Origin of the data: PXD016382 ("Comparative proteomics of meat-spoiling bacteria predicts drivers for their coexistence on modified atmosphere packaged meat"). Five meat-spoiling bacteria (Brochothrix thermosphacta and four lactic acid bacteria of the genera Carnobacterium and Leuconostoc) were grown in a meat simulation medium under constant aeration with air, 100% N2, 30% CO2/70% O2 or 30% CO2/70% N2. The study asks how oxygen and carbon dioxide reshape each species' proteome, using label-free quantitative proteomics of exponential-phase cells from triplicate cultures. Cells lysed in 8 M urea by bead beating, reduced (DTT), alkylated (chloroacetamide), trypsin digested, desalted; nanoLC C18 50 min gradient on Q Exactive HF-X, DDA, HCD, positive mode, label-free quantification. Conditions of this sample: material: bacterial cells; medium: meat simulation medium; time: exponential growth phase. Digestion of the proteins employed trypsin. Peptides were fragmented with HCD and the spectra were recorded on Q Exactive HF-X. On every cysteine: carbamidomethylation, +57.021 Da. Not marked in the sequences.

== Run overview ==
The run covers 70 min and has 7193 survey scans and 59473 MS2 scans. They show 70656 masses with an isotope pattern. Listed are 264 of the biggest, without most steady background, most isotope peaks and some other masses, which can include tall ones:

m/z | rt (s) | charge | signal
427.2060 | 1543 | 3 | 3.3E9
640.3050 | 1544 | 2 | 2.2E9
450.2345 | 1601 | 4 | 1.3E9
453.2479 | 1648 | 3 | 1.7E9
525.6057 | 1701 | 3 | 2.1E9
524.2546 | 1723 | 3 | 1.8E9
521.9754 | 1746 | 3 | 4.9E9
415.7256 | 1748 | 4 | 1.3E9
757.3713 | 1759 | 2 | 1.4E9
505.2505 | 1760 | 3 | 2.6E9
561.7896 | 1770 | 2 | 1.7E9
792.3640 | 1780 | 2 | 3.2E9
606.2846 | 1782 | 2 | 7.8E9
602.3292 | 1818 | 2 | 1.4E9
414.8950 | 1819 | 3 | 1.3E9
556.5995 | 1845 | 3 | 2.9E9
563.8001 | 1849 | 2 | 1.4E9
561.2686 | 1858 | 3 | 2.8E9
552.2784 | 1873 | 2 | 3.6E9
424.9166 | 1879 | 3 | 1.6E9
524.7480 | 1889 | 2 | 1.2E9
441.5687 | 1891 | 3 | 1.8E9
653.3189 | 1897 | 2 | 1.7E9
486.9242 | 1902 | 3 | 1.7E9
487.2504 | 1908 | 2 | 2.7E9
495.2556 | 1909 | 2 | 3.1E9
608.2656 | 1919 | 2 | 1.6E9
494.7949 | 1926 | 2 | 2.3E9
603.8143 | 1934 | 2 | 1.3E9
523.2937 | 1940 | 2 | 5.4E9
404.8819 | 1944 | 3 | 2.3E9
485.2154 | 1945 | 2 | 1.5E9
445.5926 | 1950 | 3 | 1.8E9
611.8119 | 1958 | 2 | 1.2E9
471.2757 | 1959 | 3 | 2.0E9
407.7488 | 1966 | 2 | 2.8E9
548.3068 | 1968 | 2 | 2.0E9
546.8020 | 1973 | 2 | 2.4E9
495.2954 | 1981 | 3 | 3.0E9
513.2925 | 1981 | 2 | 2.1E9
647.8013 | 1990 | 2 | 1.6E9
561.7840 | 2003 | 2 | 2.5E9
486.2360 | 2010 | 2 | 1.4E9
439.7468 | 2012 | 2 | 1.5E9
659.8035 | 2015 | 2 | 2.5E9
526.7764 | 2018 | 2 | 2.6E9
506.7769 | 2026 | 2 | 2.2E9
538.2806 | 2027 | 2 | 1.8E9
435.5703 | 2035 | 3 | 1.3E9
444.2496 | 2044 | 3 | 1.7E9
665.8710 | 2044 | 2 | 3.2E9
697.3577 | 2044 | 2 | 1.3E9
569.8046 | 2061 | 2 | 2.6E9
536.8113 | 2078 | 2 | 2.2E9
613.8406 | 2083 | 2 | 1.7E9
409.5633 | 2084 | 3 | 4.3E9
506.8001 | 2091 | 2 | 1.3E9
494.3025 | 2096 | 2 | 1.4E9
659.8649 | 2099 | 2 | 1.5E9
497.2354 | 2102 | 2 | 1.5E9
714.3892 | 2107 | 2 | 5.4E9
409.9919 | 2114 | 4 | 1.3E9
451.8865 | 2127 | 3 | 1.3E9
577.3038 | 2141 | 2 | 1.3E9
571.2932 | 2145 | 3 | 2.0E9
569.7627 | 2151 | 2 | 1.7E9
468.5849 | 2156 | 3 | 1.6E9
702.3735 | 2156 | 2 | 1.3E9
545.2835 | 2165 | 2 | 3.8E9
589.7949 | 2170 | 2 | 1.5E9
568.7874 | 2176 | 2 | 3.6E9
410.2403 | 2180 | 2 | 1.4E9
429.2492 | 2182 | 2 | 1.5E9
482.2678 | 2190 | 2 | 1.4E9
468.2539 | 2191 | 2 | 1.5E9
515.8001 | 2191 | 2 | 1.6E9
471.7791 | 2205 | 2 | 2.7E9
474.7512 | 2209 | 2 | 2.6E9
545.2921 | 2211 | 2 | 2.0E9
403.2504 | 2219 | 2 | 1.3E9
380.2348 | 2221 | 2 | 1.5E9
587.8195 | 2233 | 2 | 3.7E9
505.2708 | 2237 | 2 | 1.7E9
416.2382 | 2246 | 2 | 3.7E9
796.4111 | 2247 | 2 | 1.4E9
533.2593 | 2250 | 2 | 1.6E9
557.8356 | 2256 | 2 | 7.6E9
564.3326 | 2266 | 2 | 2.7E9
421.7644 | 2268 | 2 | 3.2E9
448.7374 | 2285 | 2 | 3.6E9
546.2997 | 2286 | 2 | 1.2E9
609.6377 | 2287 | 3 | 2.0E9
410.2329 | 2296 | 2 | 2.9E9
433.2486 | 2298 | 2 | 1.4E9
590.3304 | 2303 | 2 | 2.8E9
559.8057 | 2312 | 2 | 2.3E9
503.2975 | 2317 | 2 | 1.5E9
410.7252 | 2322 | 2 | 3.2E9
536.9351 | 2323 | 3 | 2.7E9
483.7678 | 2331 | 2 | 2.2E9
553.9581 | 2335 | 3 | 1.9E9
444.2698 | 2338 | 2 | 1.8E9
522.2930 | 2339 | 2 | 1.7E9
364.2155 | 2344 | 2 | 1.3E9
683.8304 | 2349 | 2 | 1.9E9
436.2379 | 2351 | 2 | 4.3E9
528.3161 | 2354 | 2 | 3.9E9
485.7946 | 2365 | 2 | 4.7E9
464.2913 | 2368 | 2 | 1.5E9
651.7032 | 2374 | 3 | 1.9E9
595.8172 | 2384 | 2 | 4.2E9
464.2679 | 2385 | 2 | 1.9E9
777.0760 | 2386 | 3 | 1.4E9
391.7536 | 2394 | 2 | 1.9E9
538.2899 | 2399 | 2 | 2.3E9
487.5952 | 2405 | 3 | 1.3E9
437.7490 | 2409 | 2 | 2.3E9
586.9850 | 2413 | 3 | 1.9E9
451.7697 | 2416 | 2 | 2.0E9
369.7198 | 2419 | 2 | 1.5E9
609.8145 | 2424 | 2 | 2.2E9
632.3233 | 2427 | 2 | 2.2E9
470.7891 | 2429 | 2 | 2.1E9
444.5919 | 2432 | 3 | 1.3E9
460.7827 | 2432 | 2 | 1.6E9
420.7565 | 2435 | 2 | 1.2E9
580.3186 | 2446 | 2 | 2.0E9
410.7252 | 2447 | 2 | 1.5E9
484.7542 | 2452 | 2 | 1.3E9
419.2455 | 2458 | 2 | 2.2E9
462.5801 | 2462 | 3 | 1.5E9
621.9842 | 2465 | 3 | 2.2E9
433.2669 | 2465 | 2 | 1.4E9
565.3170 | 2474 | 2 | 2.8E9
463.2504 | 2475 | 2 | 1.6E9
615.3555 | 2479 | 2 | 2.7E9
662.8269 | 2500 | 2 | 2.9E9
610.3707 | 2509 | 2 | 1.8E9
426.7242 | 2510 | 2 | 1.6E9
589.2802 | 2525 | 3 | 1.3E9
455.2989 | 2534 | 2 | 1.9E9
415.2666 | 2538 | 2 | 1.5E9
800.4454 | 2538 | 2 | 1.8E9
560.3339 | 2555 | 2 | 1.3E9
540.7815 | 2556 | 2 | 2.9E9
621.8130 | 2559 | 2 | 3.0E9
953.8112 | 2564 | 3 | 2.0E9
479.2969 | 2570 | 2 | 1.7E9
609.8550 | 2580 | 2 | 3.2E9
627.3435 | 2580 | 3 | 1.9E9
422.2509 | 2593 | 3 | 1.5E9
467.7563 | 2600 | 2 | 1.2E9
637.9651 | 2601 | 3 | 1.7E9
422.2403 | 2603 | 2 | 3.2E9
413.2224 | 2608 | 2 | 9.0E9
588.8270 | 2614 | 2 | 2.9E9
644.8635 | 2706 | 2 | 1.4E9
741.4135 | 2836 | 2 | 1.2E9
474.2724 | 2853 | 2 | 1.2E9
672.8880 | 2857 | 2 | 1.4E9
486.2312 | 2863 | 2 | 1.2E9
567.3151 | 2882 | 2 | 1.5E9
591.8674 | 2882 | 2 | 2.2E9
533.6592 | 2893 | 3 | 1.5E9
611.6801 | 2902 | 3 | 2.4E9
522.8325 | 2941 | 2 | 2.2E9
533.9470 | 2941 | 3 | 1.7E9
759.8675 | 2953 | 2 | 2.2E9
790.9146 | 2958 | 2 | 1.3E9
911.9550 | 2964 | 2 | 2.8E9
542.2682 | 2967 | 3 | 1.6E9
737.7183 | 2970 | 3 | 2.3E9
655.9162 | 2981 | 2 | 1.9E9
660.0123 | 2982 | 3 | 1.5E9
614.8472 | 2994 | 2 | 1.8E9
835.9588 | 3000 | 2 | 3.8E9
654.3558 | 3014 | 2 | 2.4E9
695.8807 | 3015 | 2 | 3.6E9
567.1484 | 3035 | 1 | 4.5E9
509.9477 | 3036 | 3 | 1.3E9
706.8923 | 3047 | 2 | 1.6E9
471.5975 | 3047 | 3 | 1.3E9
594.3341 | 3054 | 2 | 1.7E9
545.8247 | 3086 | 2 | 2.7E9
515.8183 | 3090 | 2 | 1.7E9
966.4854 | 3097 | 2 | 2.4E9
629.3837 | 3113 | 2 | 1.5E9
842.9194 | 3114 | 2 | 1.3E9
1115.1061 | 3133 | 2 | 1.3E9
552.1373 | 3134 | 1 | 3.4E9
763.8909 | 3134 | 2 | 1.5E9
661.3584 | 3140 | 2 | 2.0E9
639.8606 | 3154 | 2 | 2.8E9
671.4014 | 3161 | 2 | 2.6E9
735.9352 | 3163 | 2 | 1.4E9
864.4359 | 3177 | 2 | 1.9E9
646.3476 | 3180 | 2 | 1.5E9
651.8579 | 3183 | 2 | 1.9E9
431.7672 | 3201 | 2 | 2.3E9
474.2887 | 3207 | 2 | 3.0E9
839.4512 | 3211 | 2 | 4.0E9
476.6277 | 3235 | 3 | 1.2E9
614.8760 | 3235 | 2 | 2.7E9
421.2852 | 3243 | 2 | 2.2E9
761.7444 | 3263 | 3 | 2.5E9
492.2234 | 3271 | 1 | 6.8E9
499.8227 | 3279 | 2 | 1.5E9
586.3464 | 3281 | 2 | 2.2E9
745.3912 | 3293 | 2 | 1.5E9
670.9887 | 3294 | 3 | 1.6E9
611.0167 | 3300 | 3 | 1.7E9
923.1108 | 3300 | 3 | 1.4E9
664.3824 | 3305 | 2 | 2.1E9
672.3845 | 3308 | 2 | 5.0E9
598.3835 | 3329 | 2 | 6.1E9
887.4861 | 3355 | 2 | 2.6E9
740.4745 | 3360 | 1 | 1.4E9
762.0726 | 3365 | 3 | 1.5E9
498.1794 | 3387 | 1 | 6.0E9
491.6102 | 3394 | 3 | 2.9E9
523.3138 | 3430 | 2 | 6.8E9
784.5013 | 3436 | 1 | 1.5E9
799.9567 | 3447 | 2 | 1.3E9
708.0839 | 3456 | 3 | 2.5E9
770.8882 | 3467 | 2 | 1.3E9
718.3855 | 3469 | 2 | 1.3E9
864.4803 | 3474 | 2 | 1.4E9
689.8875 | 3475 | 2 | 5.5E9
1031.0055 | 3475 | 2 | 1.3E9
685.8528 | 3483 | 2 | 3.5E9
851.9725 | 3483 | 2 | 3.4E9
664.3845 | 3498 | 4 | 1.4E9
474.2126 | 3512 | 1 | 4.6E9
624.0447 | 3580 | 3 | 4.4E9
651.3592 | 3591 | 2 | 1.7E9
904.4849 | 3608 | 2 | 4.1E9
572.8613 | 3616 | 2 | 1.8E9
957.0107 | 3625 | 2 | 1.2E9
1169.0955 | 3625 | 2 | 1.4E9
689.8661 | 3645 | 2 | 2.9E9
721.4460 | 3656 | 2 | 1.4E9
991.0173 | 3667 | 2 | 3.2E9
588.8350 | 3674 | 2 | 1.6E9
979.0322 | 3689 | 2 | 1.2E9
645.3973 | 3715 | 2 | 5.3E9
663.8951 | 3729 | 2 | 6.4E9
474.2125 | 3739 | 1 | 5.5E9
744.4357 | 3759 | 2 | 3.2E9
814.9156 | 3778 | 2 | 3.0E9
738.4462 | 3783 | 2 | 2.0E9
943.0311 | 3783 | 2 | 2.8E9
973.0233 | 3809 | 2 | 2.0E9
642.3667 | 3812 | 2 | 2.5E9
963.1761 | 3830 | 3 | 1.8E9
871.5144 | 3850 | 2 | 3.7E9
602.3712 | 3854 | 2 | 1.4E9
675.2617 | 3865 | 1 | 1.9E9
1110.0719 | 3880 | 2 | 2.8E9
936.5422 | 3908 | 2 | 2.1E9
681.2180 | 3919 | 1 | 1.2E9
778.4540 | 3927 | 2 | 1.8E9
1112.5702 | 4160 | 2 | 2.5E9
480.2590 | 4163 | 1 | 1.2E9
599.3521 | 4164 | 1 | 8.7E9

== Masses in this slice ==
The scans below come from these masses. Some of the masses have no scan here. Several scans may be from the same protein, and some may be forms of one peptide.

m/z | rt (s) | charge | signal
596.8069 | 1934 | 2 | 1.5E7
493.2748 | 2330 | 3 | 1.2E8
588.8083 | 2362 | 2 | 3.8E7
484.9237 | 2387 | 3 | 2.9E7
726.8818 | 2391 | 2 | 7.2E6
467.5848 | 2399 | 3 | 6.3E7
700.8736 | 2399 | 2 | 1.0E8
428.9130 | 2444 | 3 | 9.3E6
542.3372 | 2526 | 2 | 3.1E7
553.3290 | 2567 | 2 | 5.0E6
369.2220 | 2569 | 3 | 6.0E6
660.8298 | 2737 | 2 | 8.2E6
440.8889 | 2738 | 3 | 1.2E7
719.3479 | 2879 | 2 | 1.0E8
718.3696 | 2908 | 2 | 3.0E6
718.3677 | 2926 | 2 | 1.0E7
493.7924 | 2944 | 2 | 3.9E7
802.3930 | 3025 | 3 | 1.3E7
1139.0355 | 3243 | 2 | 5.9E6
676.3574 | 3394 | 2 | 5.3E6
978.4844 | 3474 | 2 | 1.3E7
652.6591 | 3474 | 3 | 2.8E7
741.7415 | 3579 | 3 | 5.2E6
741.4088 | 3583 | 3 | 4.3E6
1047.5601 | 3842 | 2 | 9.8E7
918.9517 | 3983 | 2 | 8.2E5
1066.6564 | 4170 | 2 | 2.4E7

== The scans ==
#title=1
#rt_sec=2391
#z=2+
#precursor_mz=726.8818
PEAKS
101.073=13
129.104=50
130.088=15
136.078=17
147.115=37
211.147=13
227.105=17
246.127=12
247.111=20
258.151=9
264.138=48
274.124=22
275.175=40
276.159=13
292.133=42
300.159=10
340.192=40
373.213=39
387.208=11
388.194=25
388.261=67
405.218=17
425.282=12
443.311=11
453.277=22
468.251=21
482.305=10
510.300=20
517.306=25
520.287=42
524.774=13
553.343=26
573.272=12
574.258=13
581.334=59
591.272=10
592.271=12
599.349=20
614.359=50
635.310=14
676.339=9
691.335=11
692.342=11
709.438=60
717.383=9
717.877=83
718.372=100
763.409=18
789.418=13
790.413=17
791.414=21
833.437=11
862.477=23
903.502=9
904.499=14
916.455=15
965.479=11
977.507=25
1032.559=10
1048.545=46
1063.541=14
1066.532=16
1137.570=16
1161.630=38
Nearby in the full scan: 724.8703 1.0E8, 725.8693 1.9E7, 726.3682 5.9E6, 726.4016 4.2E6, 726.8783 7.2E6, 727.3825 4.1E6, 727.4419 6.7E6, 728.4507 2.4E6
Peptide call: QYIADVKDFPEK, 99%
Fragment annotation:
101.073	a1
129.104	y1-H2O
130.088	y1-NH3
136.078	immonium Y
147.115	y1
227.105	int PE
258.151	y2-H2O
264.138	a2
274.124	b2-H2O
276.159	y2
292.133	b2
300.159	int IAD
373.213	y3
387.208	b3-H2O
388.194	b3-NH3
405.218	b3
520.287	y4
524.774	y9++
573.272	b5-H2O
574.258	b5-NH3
635.310	y5
717.877	precursor-H2O++
718.372	precursor-NH3++
763.409	y6
862.477	y7
916.455	b8-NH3
977.507	y8
1048.545	y9
1161.630	y10

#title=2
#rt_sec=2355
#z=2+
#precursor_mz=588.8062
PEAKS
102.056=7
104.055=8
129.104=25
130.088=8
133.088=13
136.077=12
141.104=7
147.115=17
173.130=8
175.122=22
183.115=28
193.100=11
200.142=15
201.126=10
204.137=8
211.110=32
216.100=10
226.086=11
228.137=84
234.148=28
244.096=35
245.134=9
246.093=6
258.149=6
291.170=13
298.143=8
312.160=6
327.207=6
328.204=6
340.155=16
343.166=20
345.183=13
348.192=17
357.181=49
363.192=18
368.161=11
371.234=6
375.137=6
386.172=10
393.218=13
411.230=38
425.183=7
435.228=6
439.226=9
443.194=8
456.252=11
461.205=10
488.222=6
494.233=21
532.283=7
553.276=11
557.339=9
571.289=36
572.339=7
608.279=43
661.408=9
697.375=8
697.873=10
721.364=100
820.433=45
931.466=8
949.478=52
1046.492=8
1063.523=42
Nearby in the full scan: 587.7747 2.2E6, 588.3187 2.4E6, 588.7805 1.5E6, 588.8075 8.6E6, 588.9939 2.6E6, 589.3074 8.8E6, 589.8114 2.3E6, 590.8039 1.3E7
Peptide call: INEVLNMESK, 99%
Fragment annotation:
102.056	immonium E
104.055	immonium M
129.104	y1-H2O
130.088	y1-NH3
147.115	y1
200.142	a2
211.110	b2-NH3
216.100	int NE-CO
226.086	int NE-H2O
228.137	b2
234.148	y2
244.096	int NE
246.093	int NM
327.207	int VLN
340.155	b3-NH3
343.166	int NEV
345.183	y3-H2O
357.181	b3
363.192	y3
375.137	int NME
439.226	b4-NH3
456.252	b4
488.222	int LNME
494.233	y4
608.279	y5
721.364	y6
820.433	y7
931.466	y8-H2O
949.478	y8
1046.492	y9-NH3
1063.523	y9

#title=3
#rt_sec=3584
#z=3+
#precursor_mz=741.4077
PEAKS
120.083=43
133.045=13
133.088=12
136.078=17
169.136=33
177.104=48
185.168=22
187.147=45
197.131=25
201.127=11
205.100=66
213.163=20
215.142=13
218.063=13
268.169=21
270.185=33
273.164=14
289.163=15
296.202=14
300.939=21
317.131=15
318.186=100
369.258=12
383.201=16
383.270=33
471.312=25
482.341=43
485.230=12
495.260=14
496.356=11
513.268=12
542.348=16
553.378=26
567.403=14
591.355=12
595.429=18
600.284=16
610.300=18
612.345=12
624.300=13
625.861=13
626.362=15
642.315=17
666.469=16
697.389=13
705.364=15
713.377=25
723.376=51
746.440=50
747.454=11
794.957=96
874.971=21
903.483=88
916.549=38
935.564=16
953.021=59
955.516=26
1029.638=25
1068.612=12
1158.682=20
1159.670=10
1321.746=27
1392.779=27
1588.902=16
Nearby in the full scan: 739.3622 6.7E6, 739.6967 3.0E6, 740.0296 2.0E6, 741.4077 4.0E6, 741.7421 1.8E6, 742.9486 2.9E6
Peptide call: GFIVGCPVAYELGIGFAPARK, 99%
Fragment annotation:
120.083	immonium F
133.045	immonium C(cam)
136.078	immonium Y
169.136	int PV-CO
177.104	a2
185.168	int IV-CO
197.131	int PV
205.100	b2
213.163	int IV
218.063	int GC
268.169	int PVA
270.185	int IVG
317.131	int VGC
318.186	b3
471.312	y4
542.348	y5
746.440	y7
794.957	y15++
874.971	y16++
903.483	y17++
916.549	y9
953.021	y18++
1029.638	y10
1158.682	y11
1321.746	y12
1392.779	y13
1588.902	y15

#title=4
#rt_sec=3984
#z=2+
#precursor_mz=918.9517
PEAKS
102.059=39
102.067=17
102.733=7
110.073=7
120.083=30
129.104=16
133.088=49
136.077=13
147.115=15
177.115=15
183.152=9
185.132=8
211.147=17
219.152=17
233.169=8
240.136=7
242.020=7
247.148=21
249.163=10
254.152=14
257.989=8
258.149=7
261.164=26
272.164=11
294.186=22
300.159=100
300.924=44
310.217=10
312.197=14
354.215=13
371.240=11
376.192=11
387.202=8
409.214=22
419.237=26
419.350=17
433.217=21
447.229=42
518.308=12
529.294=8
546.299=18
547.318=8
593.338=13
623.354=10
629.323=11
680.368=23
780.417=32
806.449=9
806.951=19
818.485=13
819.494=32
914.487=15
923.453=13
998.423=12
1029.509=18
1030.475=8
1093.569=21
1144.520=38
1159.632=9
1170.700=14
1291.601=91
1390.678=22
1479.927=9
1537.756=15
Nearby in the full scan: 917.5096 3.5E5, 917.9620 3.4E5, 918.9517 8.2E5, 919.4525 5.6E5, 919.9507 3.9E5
Peptide call: ADIFVFDDSFSALDFK, 99%
Fragment annotation:
120.083	immonium F
129.104	y1-H2O
147.115	y1
272.164	a3
294.186	y2
300.159	b3
376.192	int DIF
409.214	y3
419.237	a4
447.229	b4
518.308	a5
546.299	b5
593.338	y5
680.368	y6
1029.509	y9
1144.520	y10
1291.601	y11
1390.678	y12
1537.756	y13

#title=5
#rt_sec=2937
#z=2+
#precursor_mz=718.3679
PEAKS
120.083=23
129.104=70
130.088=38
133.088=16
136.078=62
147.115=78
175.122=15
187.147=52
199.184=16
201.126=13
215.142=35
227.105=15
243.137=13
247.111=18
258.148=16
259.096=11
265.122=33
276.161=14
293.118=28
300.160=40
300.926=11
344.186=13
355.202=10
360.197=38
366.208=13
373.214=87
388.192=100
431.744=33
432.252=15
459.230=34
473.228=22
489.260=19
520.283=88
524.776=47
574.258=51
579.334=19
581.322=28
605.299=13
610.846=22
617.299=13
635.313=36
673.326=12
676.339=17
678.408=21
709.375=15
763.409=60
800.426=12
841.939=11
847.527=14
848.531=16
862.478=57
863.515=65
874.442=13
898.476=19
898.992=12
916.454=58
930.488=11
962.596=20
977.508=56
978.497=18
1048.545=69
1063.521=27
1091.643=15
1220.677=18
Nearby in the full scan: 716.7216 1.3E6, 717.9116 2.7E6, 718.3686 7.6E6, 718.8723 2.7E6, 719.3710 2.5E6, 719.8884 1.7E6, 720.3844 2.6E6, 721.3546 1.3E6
Relative to scan 1, the neutral mass is about 17.03 Da lighter. Shared peaks include scan 1's y3, y4, y5, y6, y7, y8, y9 and y9++. Moved by the same mass: scan 1's b3 to 388.192.
Peptide call: (pyro)-QYIADVKDFPEK, 99%
Fragment annotation:
120.083	immonium F
129.104	y1-H2O
130.088	y1-NH3
136.078	immonium Y
147.115	y1
227.105	int PE
247.111	a2
258.148	y2-H2O
276.161	y2
300.160	int IAD
355.202	y3-H2O
360.197	a3
373.214	y3
388.192	b3
431.744	y7++
459.230	b4
489.260	y8++
520.283	y4
524.776	y9++
574.258	b5
581.322	y10++
617.299	y5-H2O
635.313	y5
673.326	b6
763.409	y6
862.478	y7
916.454	b8
977.508	y8
1048.545	y9
1063.521	b9
Probably mixed in: TLEEVGKVFGVTR [z=2] - y1 175.122, b2 215.142, b3 344.186, b4 473.228, y5 579.334, y6 678.408, y9 962.596, y10 1091.643, y11 1220.677

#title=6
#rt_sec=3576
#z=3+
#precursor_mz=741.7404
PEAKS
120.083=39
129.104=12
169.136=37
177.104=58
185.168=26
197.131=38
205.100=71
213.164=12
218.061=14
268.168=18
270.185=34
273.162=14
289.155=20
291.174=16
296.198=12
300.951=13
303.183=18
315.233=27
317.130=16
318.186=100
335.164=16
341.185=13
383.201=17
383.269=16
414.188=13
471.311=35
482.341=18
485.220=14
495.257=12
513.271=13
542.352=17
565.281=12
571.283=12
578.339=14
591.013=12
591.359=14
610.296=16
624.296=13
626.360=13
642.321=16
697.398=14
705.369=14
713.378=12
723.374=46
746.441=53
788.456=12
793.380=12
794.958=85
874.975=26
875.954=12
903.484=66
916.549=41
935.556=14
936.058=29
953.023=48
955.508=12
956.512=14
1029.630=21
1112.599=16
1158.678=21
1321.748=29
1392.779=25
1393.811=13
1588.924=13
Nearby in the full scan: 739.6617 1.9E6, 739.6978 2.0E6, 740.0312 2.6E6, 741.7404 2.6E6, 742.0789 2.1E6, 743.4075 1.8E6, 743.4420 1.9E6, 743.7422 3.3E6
Peptide call: GFIVGCPVAYELGIGFAPARK isolated at M+1, 99%
Fragment annotation:
120.083	immonium F
129.104	y1-H2O
169.136	int PV-CO
177.104	a2
185.168	int IV-CO
197.131	int PV
205.100	b2
213.164	int IV
218.061	int GC
268.168	int PVA
270.185	int IVG
317.130	int VGC
318.186	b3
414.188	int VGCP
471.311	y4
542.352	y5
746.441	y7
794.958	y15++
874.975	y16++
903.484	y17++
916.549	y9
953.023	y18++
1029.630	y10
1158.678	y11
1321.748	y12
1392.779	y13

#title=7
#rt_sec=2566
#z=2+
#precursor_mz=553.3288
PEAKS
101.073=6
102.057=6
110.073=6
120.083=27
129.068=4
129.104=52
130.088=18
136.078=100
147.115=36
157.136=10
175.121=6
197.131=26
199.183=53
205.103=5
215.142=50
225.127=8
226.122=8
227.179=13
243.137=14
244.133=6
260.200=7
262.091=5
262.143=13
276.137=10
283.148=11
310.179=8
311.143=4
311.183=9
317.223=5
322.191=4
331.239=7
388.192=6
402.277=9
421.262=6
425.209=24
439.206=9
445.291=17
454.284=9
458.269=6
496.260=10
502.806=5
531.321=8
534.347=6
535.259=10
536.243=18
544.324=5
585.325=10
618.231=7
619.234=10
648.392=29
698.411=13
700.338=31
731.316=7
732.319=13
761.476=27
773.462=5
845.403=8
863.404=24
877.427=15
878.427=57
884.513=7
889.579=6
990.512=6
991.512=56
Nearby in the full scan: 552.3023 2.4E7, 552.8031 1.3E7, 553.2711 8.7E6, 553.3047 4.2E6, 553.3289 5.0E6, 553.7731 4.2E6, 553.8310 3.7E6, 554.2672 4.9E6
Peptide call: TDKLNLVFR, 90%
Fragment annotation:
120.083	immonium F
175.121	y1
322.191	y2
421.262	y3
445.291	y7++
458.269	b4
502.806	y8++
534.347	y4
544.324	precursor-H2O++
648.392	y5
761.476	y6
889.579	y7
Probably mixed in: M(ox)NNM(ox)SYSVLMHGLK [z=3] - y1 147.115, y2 260.200, b2 262.091, y3 317.223, y4 454.284, y5 585.325, y6 698.411, y8 884.513

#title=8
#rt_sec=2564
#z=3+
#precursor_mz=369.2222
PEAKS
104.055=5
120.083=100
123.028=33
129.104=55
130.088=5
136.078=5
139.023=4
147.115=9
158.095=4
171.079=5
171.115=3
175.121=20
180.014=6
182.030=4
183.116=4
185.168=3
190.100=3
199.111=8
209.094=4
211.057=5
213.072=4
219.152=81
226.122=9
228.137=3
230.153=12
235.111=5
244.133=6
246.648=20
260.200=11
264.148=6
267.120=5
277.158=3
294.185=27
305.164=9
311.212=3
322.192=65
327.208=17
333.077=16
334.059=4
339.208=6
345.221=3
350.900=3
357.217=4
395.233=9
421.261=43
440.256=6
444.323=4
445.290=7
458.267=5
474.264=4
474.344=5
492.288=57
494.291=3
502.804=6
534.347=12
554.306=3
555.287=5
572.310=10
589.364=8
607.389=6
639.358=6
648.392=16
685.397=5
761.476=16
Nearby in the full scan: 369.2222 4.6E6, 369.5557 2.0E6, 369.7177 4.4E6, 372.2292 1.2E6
Same neutral mass as scan 7, in a different charge state and at about the same time. The peaks in common include that scan's y1, y2, y3, y4, y5, y6, y7++ and y8++.
Peptide call: TDKLNLVFR, 99%
Fragment annotation:
120.083	immonium F
158.095	y1-NH3
175.121	y1
305.164	y2-NH3
322.192	y2
327.208	int NLV
357.217	int DKL
421.261	y3
440.256	b4-H2O
445.290	y7++
458.267	b4
494.291	y8-NH3++
502.804	y8++
534.347	y4
554.306	b5-H2O
555.287	b5-NH3
572.310	b5
648.392	y5
685.397	b6
761.476	y6

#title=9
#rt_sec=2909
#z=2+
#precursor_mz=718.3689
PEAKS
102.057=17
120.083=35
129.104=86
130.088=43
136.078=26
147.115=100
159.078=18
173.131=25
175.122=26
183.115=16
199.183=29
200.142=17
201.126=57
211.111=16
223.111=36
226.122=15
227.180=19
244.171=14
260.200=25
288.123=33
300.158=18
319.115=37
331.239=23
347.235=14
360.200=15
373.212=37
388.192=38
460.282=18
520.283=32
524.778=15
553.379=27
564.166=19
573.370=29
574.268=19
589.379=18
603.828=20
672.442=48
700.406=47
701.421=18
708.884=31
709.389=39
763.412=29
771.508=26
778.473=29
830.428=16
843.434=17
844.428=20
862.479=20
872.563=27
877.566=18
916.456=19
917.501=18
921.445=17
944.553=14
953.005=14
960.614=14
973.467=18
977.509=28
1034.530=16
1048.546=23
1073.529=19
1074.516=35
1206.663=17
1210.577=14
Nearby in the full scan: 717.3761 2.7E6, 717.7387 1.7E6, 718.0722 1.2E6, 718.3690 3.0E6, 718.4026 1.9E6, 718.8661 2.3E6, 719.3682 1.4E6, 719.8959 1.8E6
Same precursor as scan 5 and at about the same time. Shared peaks include that scan's y1, y3, y4, y6, y7, y8, y9 and y9++.
Peptide call: (pyro)-QYIADVKDFPEK, 99%
Fragment annotation:
102.057	immonium E
120.083	immonium F
129.104	y1-H2O
130.088	y1-NH3
136.078	immonium Y
147.115	y1
300.158	int IAD
360.200	a3
373.212	y3
388.192	b3
520.283	y4
524.778	y9++
763.412	y6
862.479	y7
916.456	b8
977.509	y8
1048.546	y9

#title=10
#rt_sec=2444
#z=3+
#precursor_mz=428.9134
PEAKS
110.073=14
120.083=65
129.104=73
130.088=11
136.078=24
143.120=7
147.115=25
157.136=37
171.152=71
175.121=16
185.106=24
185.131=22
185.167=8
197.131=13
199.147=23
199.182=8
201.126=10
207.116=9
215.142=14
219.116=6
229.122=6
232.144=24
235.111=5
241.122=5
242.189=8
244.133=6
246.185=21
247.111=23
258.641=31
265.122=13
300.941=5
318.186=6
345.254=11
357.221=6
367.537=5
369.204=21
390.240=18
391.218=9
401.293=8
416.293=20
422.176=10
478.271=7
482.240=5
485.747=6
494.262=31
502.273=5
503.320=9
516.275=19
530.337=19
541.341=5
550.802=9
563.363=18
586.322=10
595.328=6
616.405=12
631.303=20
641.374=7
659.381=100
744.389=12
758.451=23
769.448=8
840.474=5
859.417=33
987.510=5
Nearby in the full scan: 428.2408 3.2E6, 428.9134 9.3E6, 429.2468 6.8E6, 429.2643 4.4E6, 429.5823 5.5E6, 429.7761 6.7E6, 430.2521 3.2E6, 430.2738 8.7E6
Peptide call: LALKDIDFHGR, 99%
Fragment annotation:
110.073	immonium H
120.083	immonium F
157.136	a2
175.121	y1
185.106	y3++
185.131	b2
232.144	y2
258.641	y4++
357.221	int LKD
367.537	y9+++
369.204	y3
391.218	y10+++
485.747	y8-NH3++
494.262	y8++
516.275	y4
541.341	b5
550.802	y9++
586.322	y10++
631.303	y5
744.389	y6
859.417	y7
987.510	y8

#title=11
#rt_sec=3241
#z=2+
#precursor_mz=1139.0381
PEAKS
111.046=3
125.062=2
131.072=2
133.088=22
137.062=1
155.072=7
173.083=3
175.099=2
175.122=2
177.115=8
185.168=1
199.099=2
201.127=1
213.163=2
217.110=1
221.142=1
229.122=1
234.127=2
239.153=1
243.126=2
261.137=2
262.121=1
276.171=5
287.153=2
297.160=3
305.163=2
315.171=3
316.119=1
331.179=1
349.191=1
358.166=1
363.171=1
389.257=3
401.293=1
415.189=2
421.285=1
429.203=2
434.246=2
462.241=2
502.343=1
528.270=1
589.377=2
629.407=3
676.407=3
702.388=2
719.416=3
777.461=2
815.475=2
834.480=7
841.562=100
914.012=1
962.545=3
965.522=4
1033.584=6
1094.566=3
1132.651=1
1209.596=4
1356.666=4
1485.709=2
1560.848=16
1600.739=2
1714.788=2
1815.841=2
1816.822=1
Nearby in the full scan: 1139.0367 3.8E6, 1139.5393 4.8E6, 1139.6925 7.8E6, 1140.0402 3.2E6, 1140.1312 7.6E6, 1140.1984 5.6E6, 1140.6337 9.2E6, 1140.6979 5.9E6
Peptide call: VTNFTNDEFDEMGTSSLITR, 99%
Fragment annotation:
175.122	y1
201.127	b2
276.171	y2
297.160	b3-H2O
315.171	b3
363.171	int TNF
389.257	y3
434.246	a4
462.241	b4
502.343	y4
589.377	y5
676.407	y6
777.461	y7
834.480	y8
965.522	y9
1094.566	y10
1209.596	y11
1356.666	y12
1485.709	y13
1600.739	y14
1714.788	y15
1815.841	y16

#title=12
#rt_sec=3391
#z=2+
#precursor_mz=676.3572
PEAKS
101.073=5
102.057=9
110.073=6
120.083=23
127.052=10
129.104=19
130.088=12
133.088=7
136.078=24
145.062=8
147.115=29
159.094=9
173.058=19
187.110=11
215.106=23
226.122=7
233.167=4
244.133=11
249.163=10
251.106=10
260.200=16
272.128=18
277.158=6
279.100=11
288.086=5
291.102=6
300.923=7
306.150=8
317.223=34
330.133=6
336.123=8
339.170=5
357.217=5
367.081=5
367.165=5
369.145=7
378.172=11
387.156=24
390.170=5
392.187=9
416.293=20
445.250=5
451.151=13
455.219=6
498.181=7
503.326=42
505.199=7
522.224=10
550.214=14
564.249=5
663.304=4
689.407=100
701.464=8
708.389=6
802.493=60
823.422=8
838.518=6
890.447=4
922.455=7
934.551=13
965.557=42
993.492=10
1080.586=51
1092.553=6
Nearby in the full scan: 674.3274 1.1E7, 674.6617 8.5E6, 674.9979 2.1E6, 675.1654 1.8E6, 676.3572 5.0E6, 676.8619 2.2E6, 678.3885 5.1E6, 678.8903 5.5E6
Peptide call: GDVDYIWSVGLK, 99%
Fragment annotation:
129.104	y1-H2O
130.088	y1-NH3
136.078	immonium Y
145.062	a2
147.115	y1
159.094	immonium W
173.058	b2
187.110	int SV
215.106	int DV
244.133	a3
249.163	int YI-CO
251.106	int DY-CO
260.200	y2
272.128	b3
277.158	int YI
279.100	int DY
317.223	y3
330.133	int DVD
357.217	int SVGL
369.145	b4-H2O
378.172	int VDY
387.156	b4
392.187	int DYI
416.293	y4
503.326	y5
663.304	b6
689.407	y6
802.493	y7
965.557	y8
1080.586	y9

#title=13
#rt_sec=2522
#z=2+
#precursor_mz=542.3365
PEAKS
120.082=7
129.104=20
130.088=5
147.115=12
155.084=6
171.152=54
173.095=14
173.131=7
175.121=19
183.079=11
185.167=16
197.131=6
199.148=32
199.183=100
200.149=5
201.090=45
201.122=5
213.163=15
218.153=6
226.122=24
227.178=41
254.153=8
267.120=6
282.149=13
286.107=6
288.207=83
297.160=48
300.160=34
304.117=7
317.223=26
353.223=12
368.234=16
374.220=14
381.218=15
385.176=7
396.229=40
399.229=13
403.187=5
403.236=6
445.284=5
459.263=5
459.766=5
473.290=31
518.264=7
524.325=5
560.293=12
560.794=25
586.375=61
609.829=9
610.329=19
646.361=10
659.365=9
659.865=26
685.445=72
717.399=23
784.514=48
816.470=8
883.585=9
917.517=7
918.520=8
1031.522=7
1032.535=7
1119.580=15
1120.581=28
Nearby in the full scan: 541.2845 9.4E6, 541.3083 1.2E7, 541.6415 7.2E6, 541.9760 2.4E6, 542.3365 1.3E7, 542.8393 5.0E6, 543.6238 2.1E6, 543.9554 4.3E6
Peptide call: EAVVVIVAQR, 99%
Fragment annotation:
173.095	a2
175.121	y1
183.079	b2-H2O
201.090	b2
282.149	b3-H2O
300.160	b3
374.220	y3
381.218	b4-H2O
399.229	b4
473.290	y4
586.375	y5
685.445	y6
784.514	y7
883.585	y8

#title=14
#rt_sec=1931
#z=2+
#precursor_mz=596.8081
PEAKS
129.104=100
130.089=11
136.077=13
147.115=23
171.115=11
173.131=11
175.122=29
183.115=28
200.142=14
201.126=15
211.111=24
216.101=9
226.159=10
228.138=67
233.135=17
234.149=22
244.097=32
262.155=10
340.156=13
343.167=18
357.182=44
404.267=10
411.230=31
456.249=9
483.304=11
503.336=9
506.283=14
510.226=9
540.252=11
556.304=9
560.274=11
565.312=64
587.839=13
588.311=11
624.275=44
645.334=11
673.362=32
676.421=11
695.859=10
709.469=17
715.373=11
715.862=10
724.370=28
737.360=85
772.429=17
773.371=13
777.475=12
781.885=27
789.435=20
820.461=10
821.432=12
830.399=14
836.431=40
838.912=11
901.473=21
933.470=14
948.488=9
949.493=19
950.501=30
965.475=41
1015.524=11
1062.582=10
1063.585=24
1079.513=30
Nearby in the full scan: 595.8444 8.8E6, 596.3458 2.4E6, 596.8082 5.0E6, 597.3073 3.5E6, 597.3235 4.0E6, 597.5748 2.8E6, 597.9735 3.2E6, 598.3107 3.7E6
Compared with scan 2, this peptide measures about 16.00 Da heavier. The peaks in common include that scan's b2, b3, b4, y1 and y2. Moved by the same mass: that scan's y4 to 510.226, y5 to 624.275, y6 to 737.360, y7 to 836.431, y8 to 965.475.
Peptide call: INEVLNM(ox)ESK, 99%
Fragment annotation:
129.104	y1-H2O
130.089	y1-NH3
147.115	y1
200.142	a2
211.111	b2-NH3
228.138	b2
234.149	y2
340.156	b3-NH3
343.167	int NEV
357.182	b3
456.249	b4
510.226	y4
560.274	y5-CH4SO
624.275	y5
673.362	y6-CH4SO
737.360	y6
772.429	y7-CH4SO
836.431	y7
901.473	y8-CH4SO
965.475	y8
1015.524	y9-CH4SO
1079.513	y9

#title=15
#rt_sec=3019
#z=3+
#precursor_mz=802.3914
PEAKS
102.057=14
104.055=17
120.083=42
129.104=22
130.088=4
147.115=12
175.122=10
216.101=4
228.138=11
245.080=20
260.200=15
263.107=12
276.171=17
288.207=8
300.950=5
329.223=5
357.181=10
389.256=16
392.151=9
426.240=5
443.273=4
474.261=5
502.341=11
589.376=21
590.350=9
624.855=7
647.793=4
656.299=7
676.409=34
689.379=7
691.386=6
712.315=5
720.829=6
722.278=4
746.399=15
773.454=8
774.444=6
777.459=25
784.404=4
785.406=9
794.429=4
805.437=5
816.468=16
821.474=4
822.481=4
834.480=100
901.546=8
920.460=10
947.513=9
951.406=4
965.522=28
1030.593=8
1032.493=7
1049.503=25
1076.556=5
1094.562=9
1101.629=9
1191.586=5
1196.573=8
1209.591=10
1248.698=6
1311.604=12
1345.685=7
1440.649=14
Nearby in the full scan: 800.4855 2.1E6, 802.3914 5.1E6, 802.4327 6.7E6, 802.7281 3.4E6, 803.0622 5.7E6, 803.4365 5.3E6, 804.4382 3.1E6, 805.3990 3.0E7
Compared with scan 11, the neutral mass is about 128.09 Da heavier. Shared peaks include scan 11's y4, y5, y6, y7, y8, y9, y10 and y11. Shifted by that mass: scan 11's b2 to 329.223 (b3 here), b3 to 443.273 (b4 here).
Peptide call: KVTNFTNDEFDEMGTSSLITR, 99%
Fragment annotation:
102.057	immonium E
104.055	immonium M
120.083	immonium F
175.122	y1
216.101	int TN
245.080	int DE
263.107	int FD
276.171	y2
329.223	b3
389.256	y3
392.151	int DEF
426.240	b4-NH3
443.273	b4
474.261	y9-H2O++
502.341	y4
589.376	y5
647.793	b11-NH3++
656.299	b11++
676.409	y6
691.386	b6
712.315	b12-NH3++
720.829	b12++
777.459	y7
805.437	b7
816.468	y8-H2O
834.480	y8
920.460	b8
947.513	y9-H2O
965.522	y9
1049.503	b9
1076.556	y10-H2O
1094.562	y10
1191.586	y11-H2O
1196.573	b10
1209.591	y11
1311.604	b11
1440.649	b12

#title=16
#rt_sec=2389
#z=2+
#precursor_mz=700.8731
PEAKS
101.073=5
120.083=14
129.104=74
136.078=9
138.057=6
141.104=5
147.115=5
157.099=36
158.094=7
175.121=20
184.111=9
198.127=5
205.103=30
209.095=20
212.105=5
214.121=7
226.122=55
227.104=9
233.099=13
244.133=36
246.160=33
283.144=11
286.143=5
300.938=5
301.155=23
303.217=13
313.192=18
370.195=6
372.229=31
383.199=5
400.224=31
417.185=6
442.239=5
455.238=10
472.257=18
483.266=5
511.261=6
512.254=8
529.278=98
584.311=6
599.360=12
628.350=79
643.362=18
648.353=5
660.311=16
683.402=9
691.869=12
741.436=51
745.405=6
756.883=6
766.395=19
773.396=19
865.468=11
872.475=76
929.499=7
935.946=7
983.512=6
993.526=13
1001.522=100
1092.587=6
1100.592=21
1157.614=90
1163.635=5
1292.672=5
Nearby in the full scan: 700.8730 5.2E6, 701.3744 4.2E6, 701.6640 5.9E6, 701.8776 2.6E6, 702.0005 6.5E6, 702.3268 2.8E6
Peptide call: DKGVEMIVGPEAR, 99%
Fragment annotation:
129.104	int GV-CO
157.099	int GV
158.094	y1-NH3
175.121	y1
226.122	b2-H2O
227.104	b2-NH3
244.133	b2
246.160	y2
283.144	b3-H2O
286.143	int GVE
301.155	b3
372.229	a4
383.199	b4-NH3
400.224	b4
417.185	int GVEM
472.257	y4
511.261	b5-H2O
512.254	y5-NH3
529.278	y5
628.350	y6
643.362	y12++
660.311	b6
691.869	precursor-H2O++
741.436	y7
745.405	a7
773.396	b7
872.475	y8
983.512	y9-H2O
1001.522	y9
1100.592	y10
1157.614	y11
Probably mixed in: TMENDGYEAVQVGYQDKR [z=3] - b2 233.099, y2 303.217, y6 766.395, y7 865.468, y8 993.526, y9 1092.587, y10 1163.635, y11 1292.672

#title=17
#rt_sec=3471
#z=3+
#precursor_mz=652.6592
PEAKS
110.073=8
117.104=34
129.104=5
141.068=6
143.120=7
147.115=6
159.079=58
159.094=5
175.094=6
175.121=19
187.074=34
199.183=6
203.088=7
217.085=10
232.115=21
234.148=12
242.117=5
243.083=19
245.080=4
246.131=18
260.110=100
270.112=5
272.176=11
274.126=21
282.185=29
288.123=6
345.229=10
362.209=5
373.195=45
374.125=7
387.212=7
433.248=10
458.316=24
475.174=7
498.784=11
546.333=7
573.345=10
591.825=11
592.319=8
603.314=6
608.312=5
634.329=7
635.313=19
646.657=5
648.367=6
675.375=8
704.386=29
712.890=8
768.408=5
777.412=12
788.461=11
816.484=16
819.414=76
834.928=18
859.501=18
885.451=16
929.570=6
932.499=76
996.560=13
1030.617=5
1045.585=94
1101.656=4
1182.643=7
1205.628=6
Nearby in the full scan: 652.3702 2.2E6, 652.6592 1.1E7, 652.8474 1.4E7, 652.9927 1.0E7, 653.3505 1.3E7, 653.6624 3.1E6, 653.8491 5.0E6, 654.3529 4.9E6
Peptide call: DATDEEIWHALEIAQSK, 85% or DATDEELWHALEIAQSK, 15%
Fragment annotation under the best match:
110.073	immonium H
129.104	y1-H2O
147.115	y1
159.079	a2
159.094	immonium W
187.074	b2
234.148	y2
270.112	b3-H2O
288.123	b3
362.209	y3
374.125	int DEE
433.248	y4
475.174	int TDEE
498.784	y9++
546.333	y5
591.825	y10++
646.657	precursor-H2O+++
648.367	y11++
675.375	y6
712.890	y12++
768.408	y13-H2O++
777.412	y13++
788.461	y7
834.928	y14++
859.501	y8
885.451	y15++
996.560	y9
1182.643	y10
Probably mixed in: VCLIDMDIGLR [z=2] - y1 175.121, b2 260.110, y3 345.229, b3 373.195, y4 458.316, y5 573.345, y6 704.386, y7 819.414, y8 932.499, y9 1045.585

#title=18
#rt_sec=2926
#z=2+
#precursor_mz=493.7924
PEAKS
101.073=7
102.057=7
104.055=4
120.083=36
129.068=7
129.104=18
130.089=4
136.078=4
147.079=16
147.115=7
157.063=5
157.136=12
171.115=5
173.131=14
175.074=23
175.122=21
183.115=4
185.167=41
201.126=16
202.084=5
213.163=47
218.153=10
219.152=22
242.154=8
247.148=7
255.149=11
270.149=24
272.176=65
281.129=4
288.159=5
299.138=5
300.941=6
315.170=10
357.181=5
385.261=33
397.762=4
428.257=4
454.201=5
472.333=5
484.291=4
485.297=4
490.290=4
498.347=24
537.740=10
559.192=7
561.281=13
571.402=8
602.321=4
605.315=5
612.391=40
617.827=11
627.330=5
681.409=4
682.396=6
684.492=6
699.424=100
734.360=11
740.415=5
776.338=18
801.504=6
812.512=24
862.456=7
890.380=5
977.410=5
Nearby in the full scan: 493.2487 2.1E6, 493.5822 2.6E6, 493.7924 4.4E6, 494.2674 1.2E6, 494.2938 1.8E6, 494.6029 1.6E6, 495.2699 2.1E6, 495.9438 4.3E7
Peptide call: SSLSNLIPR, 99%
Fragment annotation:
147.079	a2
157.063	b2-H2O
173.131	int SL-CO
175.074	b2
175.122	y1
183.115	int SL-H2O
201.126	int SL
202.084	int SN
255.149	y2-NH3
270.149	b3-H2O
272.176	y2
288.159	b3
315.170	int LSN
357.181	b4-H2O
385.261	y3
428.257	int LSNL
498.347	y4
602.321	b6
612.391	y5
681.409	y6-H2O
682.396	y6-NH3
699.424	y6
812.512	y7
Probably mixed in: FVIGAMKEDAMLR [z=3] - b2 247.148, y4 490.290, y5 605.315, y6 734.360, y7 862.456

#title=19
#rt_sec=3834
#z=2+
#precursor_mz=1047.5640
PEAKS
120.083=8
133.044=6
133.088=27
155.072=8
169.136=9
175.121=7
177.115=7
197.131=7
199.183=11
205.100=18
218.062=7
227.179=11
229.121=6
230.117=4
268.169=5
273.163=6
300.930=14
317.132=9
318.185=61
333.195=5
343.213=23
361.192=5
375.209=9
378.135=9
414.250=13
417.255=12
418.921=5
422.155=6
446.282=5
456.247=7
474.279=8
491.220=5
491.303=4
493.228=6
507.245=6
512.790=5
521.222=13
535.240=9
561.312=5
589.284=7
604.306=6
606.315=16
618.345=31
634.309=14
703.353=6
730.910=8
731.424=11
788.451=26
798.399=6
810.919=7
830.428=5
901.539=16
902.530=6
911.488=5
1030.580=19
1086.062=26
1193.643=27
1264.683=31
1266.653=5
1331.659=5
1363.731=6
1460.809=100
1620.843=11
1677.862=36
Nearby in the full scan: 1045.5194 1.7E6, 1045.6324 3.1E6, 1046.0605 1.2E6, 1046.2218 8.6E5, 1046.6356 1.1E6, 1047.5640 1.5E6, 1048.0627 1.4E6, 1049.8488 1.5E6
Relative to scan 3, the neutral mass is about 128.09 Da lighter. The peaks in common include scan 3's b2 and b3. Shifted by that mass: scan 3's y5 to 414.250 (y4 here), y7 to 618.345 (y6 here), y9 to 788.451 (y8 here), y10 to 901.539 (y9 here), y11 to 1030.580 (y10 here).
Peptide call: GFIVGCPVAYELGIGFAPAR, 99%
Fragment annotation:
120.083	immonium F
133.044	immonium C(cam)
169.136	int PV-CO
175.121	y1
197.131	int PV
205.100	b2
218.062	int GC
268.169	int PVA
317.132	int VGC
318.185	b3
343.213	y3
375.209	int GIGF
414.250	y4
417.255	b4
446.282	a5
474.279	b5
606.315	a6
618.345	y6
634.309	b6
730.910	y14++
731.424	y7
788.451	y8
810.919	y15++
830.428	b8
901.539	y9
1030.580	y10
1193.643	y11
1264.683	y12
1460.809	y14
1620.843	y15
1677.862	y16

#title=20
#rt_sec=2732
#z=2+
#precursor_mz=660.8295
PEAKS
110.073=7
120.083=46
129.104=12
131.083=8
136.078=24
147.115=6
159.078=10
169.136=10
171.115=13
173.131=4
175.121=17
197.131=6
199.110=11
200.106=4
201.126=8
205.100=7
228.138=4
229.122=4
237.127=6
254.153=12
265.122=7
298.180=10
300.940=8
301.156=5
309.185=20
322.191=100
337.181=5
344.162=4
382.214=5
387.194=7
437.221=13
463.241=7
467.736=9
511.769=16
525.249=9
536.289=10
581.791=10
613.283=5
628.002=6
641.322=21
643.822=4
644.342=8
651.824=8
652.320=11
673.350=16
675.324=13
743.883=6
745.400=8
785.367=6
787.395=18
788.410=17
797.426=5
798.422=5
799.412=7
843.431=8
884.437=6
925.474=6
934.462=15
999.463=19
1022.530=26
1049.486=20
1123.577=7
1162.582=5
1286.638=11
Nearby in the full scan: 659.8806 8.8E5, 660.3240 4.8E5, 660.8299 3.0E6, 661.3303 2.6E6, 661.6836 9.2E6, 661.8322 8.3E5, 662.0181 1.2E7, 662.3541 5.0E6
Peptide call: GTLDFNHVDFR, 99%
Fragment annotation:
110.073	immonium H
120.083	immonium F
131.083	a2
159.078	b2
175.121	y1
201.126	int LD-CO
229.122	int LD
254.153	b3-H2O
322.191	y2
337.181	y5++
387.194	b4
437.221	y3
467.736	y7++
525.249	y8++
536.289	y4
581.791	y9++
651.824	precursor-H2O++
652.320	precursor-NH3++
673.350	y5
785.367	b7
787.395	y6
884.437	b8
934.462	y7
999.463	b9
1049.486	y8
1162.582	y9
Probably mixed in: TPVAQTVYTPHLGEWQR [z=3] - b2 199.110, b3 298.180, y5 675.324, y6 788.410, y7 925.474, y8 1022.530, y9 1123.577, y10 1286.638

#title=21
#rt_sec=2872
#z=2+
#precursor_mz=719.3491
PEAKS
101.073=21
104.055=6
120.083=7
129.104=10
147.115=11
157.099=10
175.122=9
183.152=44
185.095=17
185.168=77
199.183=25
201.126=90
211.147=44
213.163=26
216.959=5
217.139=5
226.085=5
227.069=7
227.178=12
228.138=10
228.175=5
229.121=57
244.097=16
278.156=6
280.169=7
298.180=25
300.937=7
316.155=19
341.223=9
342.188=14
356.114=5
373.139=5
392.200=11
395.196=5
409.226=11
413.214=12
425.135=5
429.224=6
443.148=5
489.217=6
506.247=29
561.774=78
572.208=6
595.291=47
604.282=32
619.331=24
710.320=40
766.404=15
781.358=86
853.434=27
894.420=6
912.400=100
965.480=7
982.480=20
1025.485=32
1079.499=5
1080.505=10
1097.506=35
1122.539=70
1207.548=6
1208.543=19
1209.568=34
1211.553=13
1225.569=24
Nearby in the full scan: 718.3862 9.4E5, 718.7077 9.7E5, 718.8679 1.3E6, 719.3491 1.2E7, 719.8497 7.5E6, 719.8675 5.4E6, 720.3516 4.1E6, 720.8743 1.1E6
Peptide call: DISPLMADGEAYR, 99%
Fragment annotation:
104.055	immonium M
157.099	int SP-CO
175.122	y1
183.152	int PL-CO
185.095	int SP
201.126	a2
211.147	int PL
229.121	b2
244.097	int ADG
280.169	int ISP-H2O
298.180	int ISP
316.155	b3
342.188	int PLM
373.139	int ADGE
392.200	y3-NH3
395.196	b4-H2O
409.226	y3
429.224	int SPLM
561.774	y10++
595.291	y5
710.320	y6
781.358	y7
912.400	y8
1025.485	y9
1122.539	y10
1209.568	y11

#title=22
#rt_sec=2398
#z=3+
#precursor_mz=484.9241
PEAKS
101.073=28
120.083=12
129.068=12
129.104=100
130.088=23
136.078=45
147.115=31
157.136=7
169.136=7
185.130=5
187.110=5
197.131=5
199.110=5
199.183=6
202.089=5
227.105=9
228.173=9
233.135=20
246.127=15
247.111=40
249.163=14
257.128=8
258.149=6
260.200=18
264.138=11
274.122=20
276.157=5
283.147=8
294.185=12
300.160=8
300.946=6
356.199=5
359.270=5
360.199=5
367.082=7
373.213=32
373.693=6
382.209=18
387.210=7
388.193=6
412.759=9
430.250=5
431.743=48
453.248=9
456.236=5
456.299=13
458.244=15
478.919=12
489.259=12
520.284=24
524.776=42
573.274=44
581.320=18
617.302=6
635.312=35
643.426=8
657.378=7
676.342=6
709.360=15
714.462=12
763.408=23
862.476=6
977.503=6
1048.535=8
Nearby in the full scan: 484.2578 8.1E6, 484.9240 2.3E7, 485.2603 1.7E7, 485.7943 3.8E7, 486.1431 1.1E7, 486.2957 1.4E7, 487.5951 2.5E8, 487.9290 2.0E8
Same neutral mass as scan 1, at another charge and at about the same time. Recurring here: scan 1's y3, y4, y5, y6, y7, y8, y9 and y9++.
Peptide call: QYIADVKDFPEK, 99%
Fragment annotation:
101.073	a1
120.083	immonium F
129.104	y1-H2O
130.088	y1-NH3
136.078	immonium Y
147.115	y1
157.136	int IA-CO
185.130	int IA
187.110	y3++
199.110	int PE-CO
227.105	int PE
228.173	int VK
258.149	y2-H2O
264.138	a2
274.122	b2-H2O
276.157	y2
300.160	int IAD
373.213	y3
373.693	y6-NH3++
382.209	y6++
387.210	b3-H2O
388.193	b3-NH3
431.743	y7++
458.244	b4-H2O
478.919	precursor-H2O+++
489.259	y8++
520.284	y4
524.776	y9++
573.274	b5-H2O
581.320	y10++
617.302	y5-H2O
635.312	y5
763.408	y6
862.476	y7
977.503	y8
1048.535	y9
Probably mixed in: GAQAANVVKL [z=2] - b2 129.068, b3 257.128, y2 260.200, y3 359.270, y6 643.426, y7 714.462

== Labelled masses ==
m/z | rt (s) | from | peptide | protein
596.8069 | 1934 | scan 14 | INEVLNM(ox)ESK | ABC transporter ATP-binding protein/permease (A0AAW8R6V1)
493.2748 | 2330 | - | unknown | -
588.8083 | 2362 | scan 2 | INEVLNMESK | ABC transporter ATP-binding protein/permease (A0AAW8R6V1)
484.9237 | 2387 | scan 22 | QYIADVKDFPEK | apt
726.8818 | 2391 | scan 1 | QYIADVKDFPEK | apt
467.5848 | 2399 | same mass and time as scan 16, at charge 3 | DKGVEMIVGPEAR | apt
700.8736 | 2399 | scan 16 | DKGVEMIVGPEAR | apt
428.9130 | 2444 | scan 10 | LALKDIDFHGR | ABC transporter ATP-binding protein/permease (A0AAW8R6V1)
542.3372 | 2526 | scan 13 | EAVVVIVAQR | ABC transporter ATP-binding protein/permease (A0AAW8R6V1)
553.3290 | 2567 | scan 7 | TDKLNLVFR | ABC transporter ATP-binding protein/permease (A0AAW8R6V1)
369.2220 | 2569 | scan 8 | TDKLNLVFR | ABC transporter ATP-binding protein/permease (A0AAW8R6V1)
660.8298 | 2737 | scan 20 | GTLDFNHVDFR | ABC transporter ATP-binding protein/permease (A0AAW8R6V1)
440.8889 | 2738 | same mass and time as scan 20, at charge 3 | GTLDFNHVDFR | ABC transporter ATP-binding protein/permease (A0AAW8R6V1)
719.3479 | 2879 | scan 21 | DISPLMADGEAYR | apt
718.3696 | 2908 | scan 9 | (pyro)-QYIADVKDFPEK | apt
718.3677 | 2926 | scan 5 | (pyro)-QYIADVKDFPEK | apt
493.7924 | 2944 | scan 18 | SSLSNLIPR | ABC transporter ATP-binding protein/permease (A0AAW8R6V1)
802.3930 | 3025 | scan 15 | KVTNFTNDEFDEMGTSSLITR | ABC transporter ATP-binding protein/permease (A0AAW8R6V1)
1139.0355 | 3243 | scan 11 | VTNFTNDEFDEMGTSSLITR | ABC transporter ATP-binding protein/permease (A0AAW8R6V1)
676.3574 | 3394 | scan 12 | GDVDYIWSVGLK | ABC transporter ATP-binding protein/permease (A0AAW8R6V1)
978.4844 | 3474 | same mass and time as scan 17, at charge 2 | DATDEEIWHALEIAQSK | ABC transporter ATP-binding protein/permease (A0AAW8R6V1)
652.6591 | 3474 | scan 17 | DATDEEIWHALEIAQSK | ABC transporter ATP-binding protein/permease (A0AAW8R6V1)
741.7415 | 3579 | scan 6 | GFIVGCPVAYELGIGFAPARK isolated at M+1 | apt
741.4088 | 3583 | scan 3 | GFIVGCPVAYELGIGFAPARK | apt
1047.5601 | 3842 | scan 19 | GFIVGCPVAYELGIGFAPAR | apt
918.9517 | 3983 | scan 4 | ADIFVFDDSFSALDFK | ABC transporter ATP-binding protein/permease (A0AAW8R6V1)
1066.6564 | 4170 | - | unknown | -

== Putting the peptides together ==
- Scans 1, 3, 5, 6, 9, 16, 19, 21 and 22: 5 peptides of Adenine phosphoribosyltransferase (apt, A0A2R8A0D0). These scans cover residues 5-16, 22-34 and 46-79 of its 170 residues.
- Scans 2, 4, 7, 8, 10, 11, 12, 13, 14, 15, 17, 18 and 20: 11 peptides of ABC transporter ATP-binding protein/permease (MX635_03195, A0AAW8R6V1). These scans cover residues 45-56, 93-113, 186-194, 304-313, 329-339, 346-356, 372-380, 432-448, 487-502 and 517-526 of its 573 residues.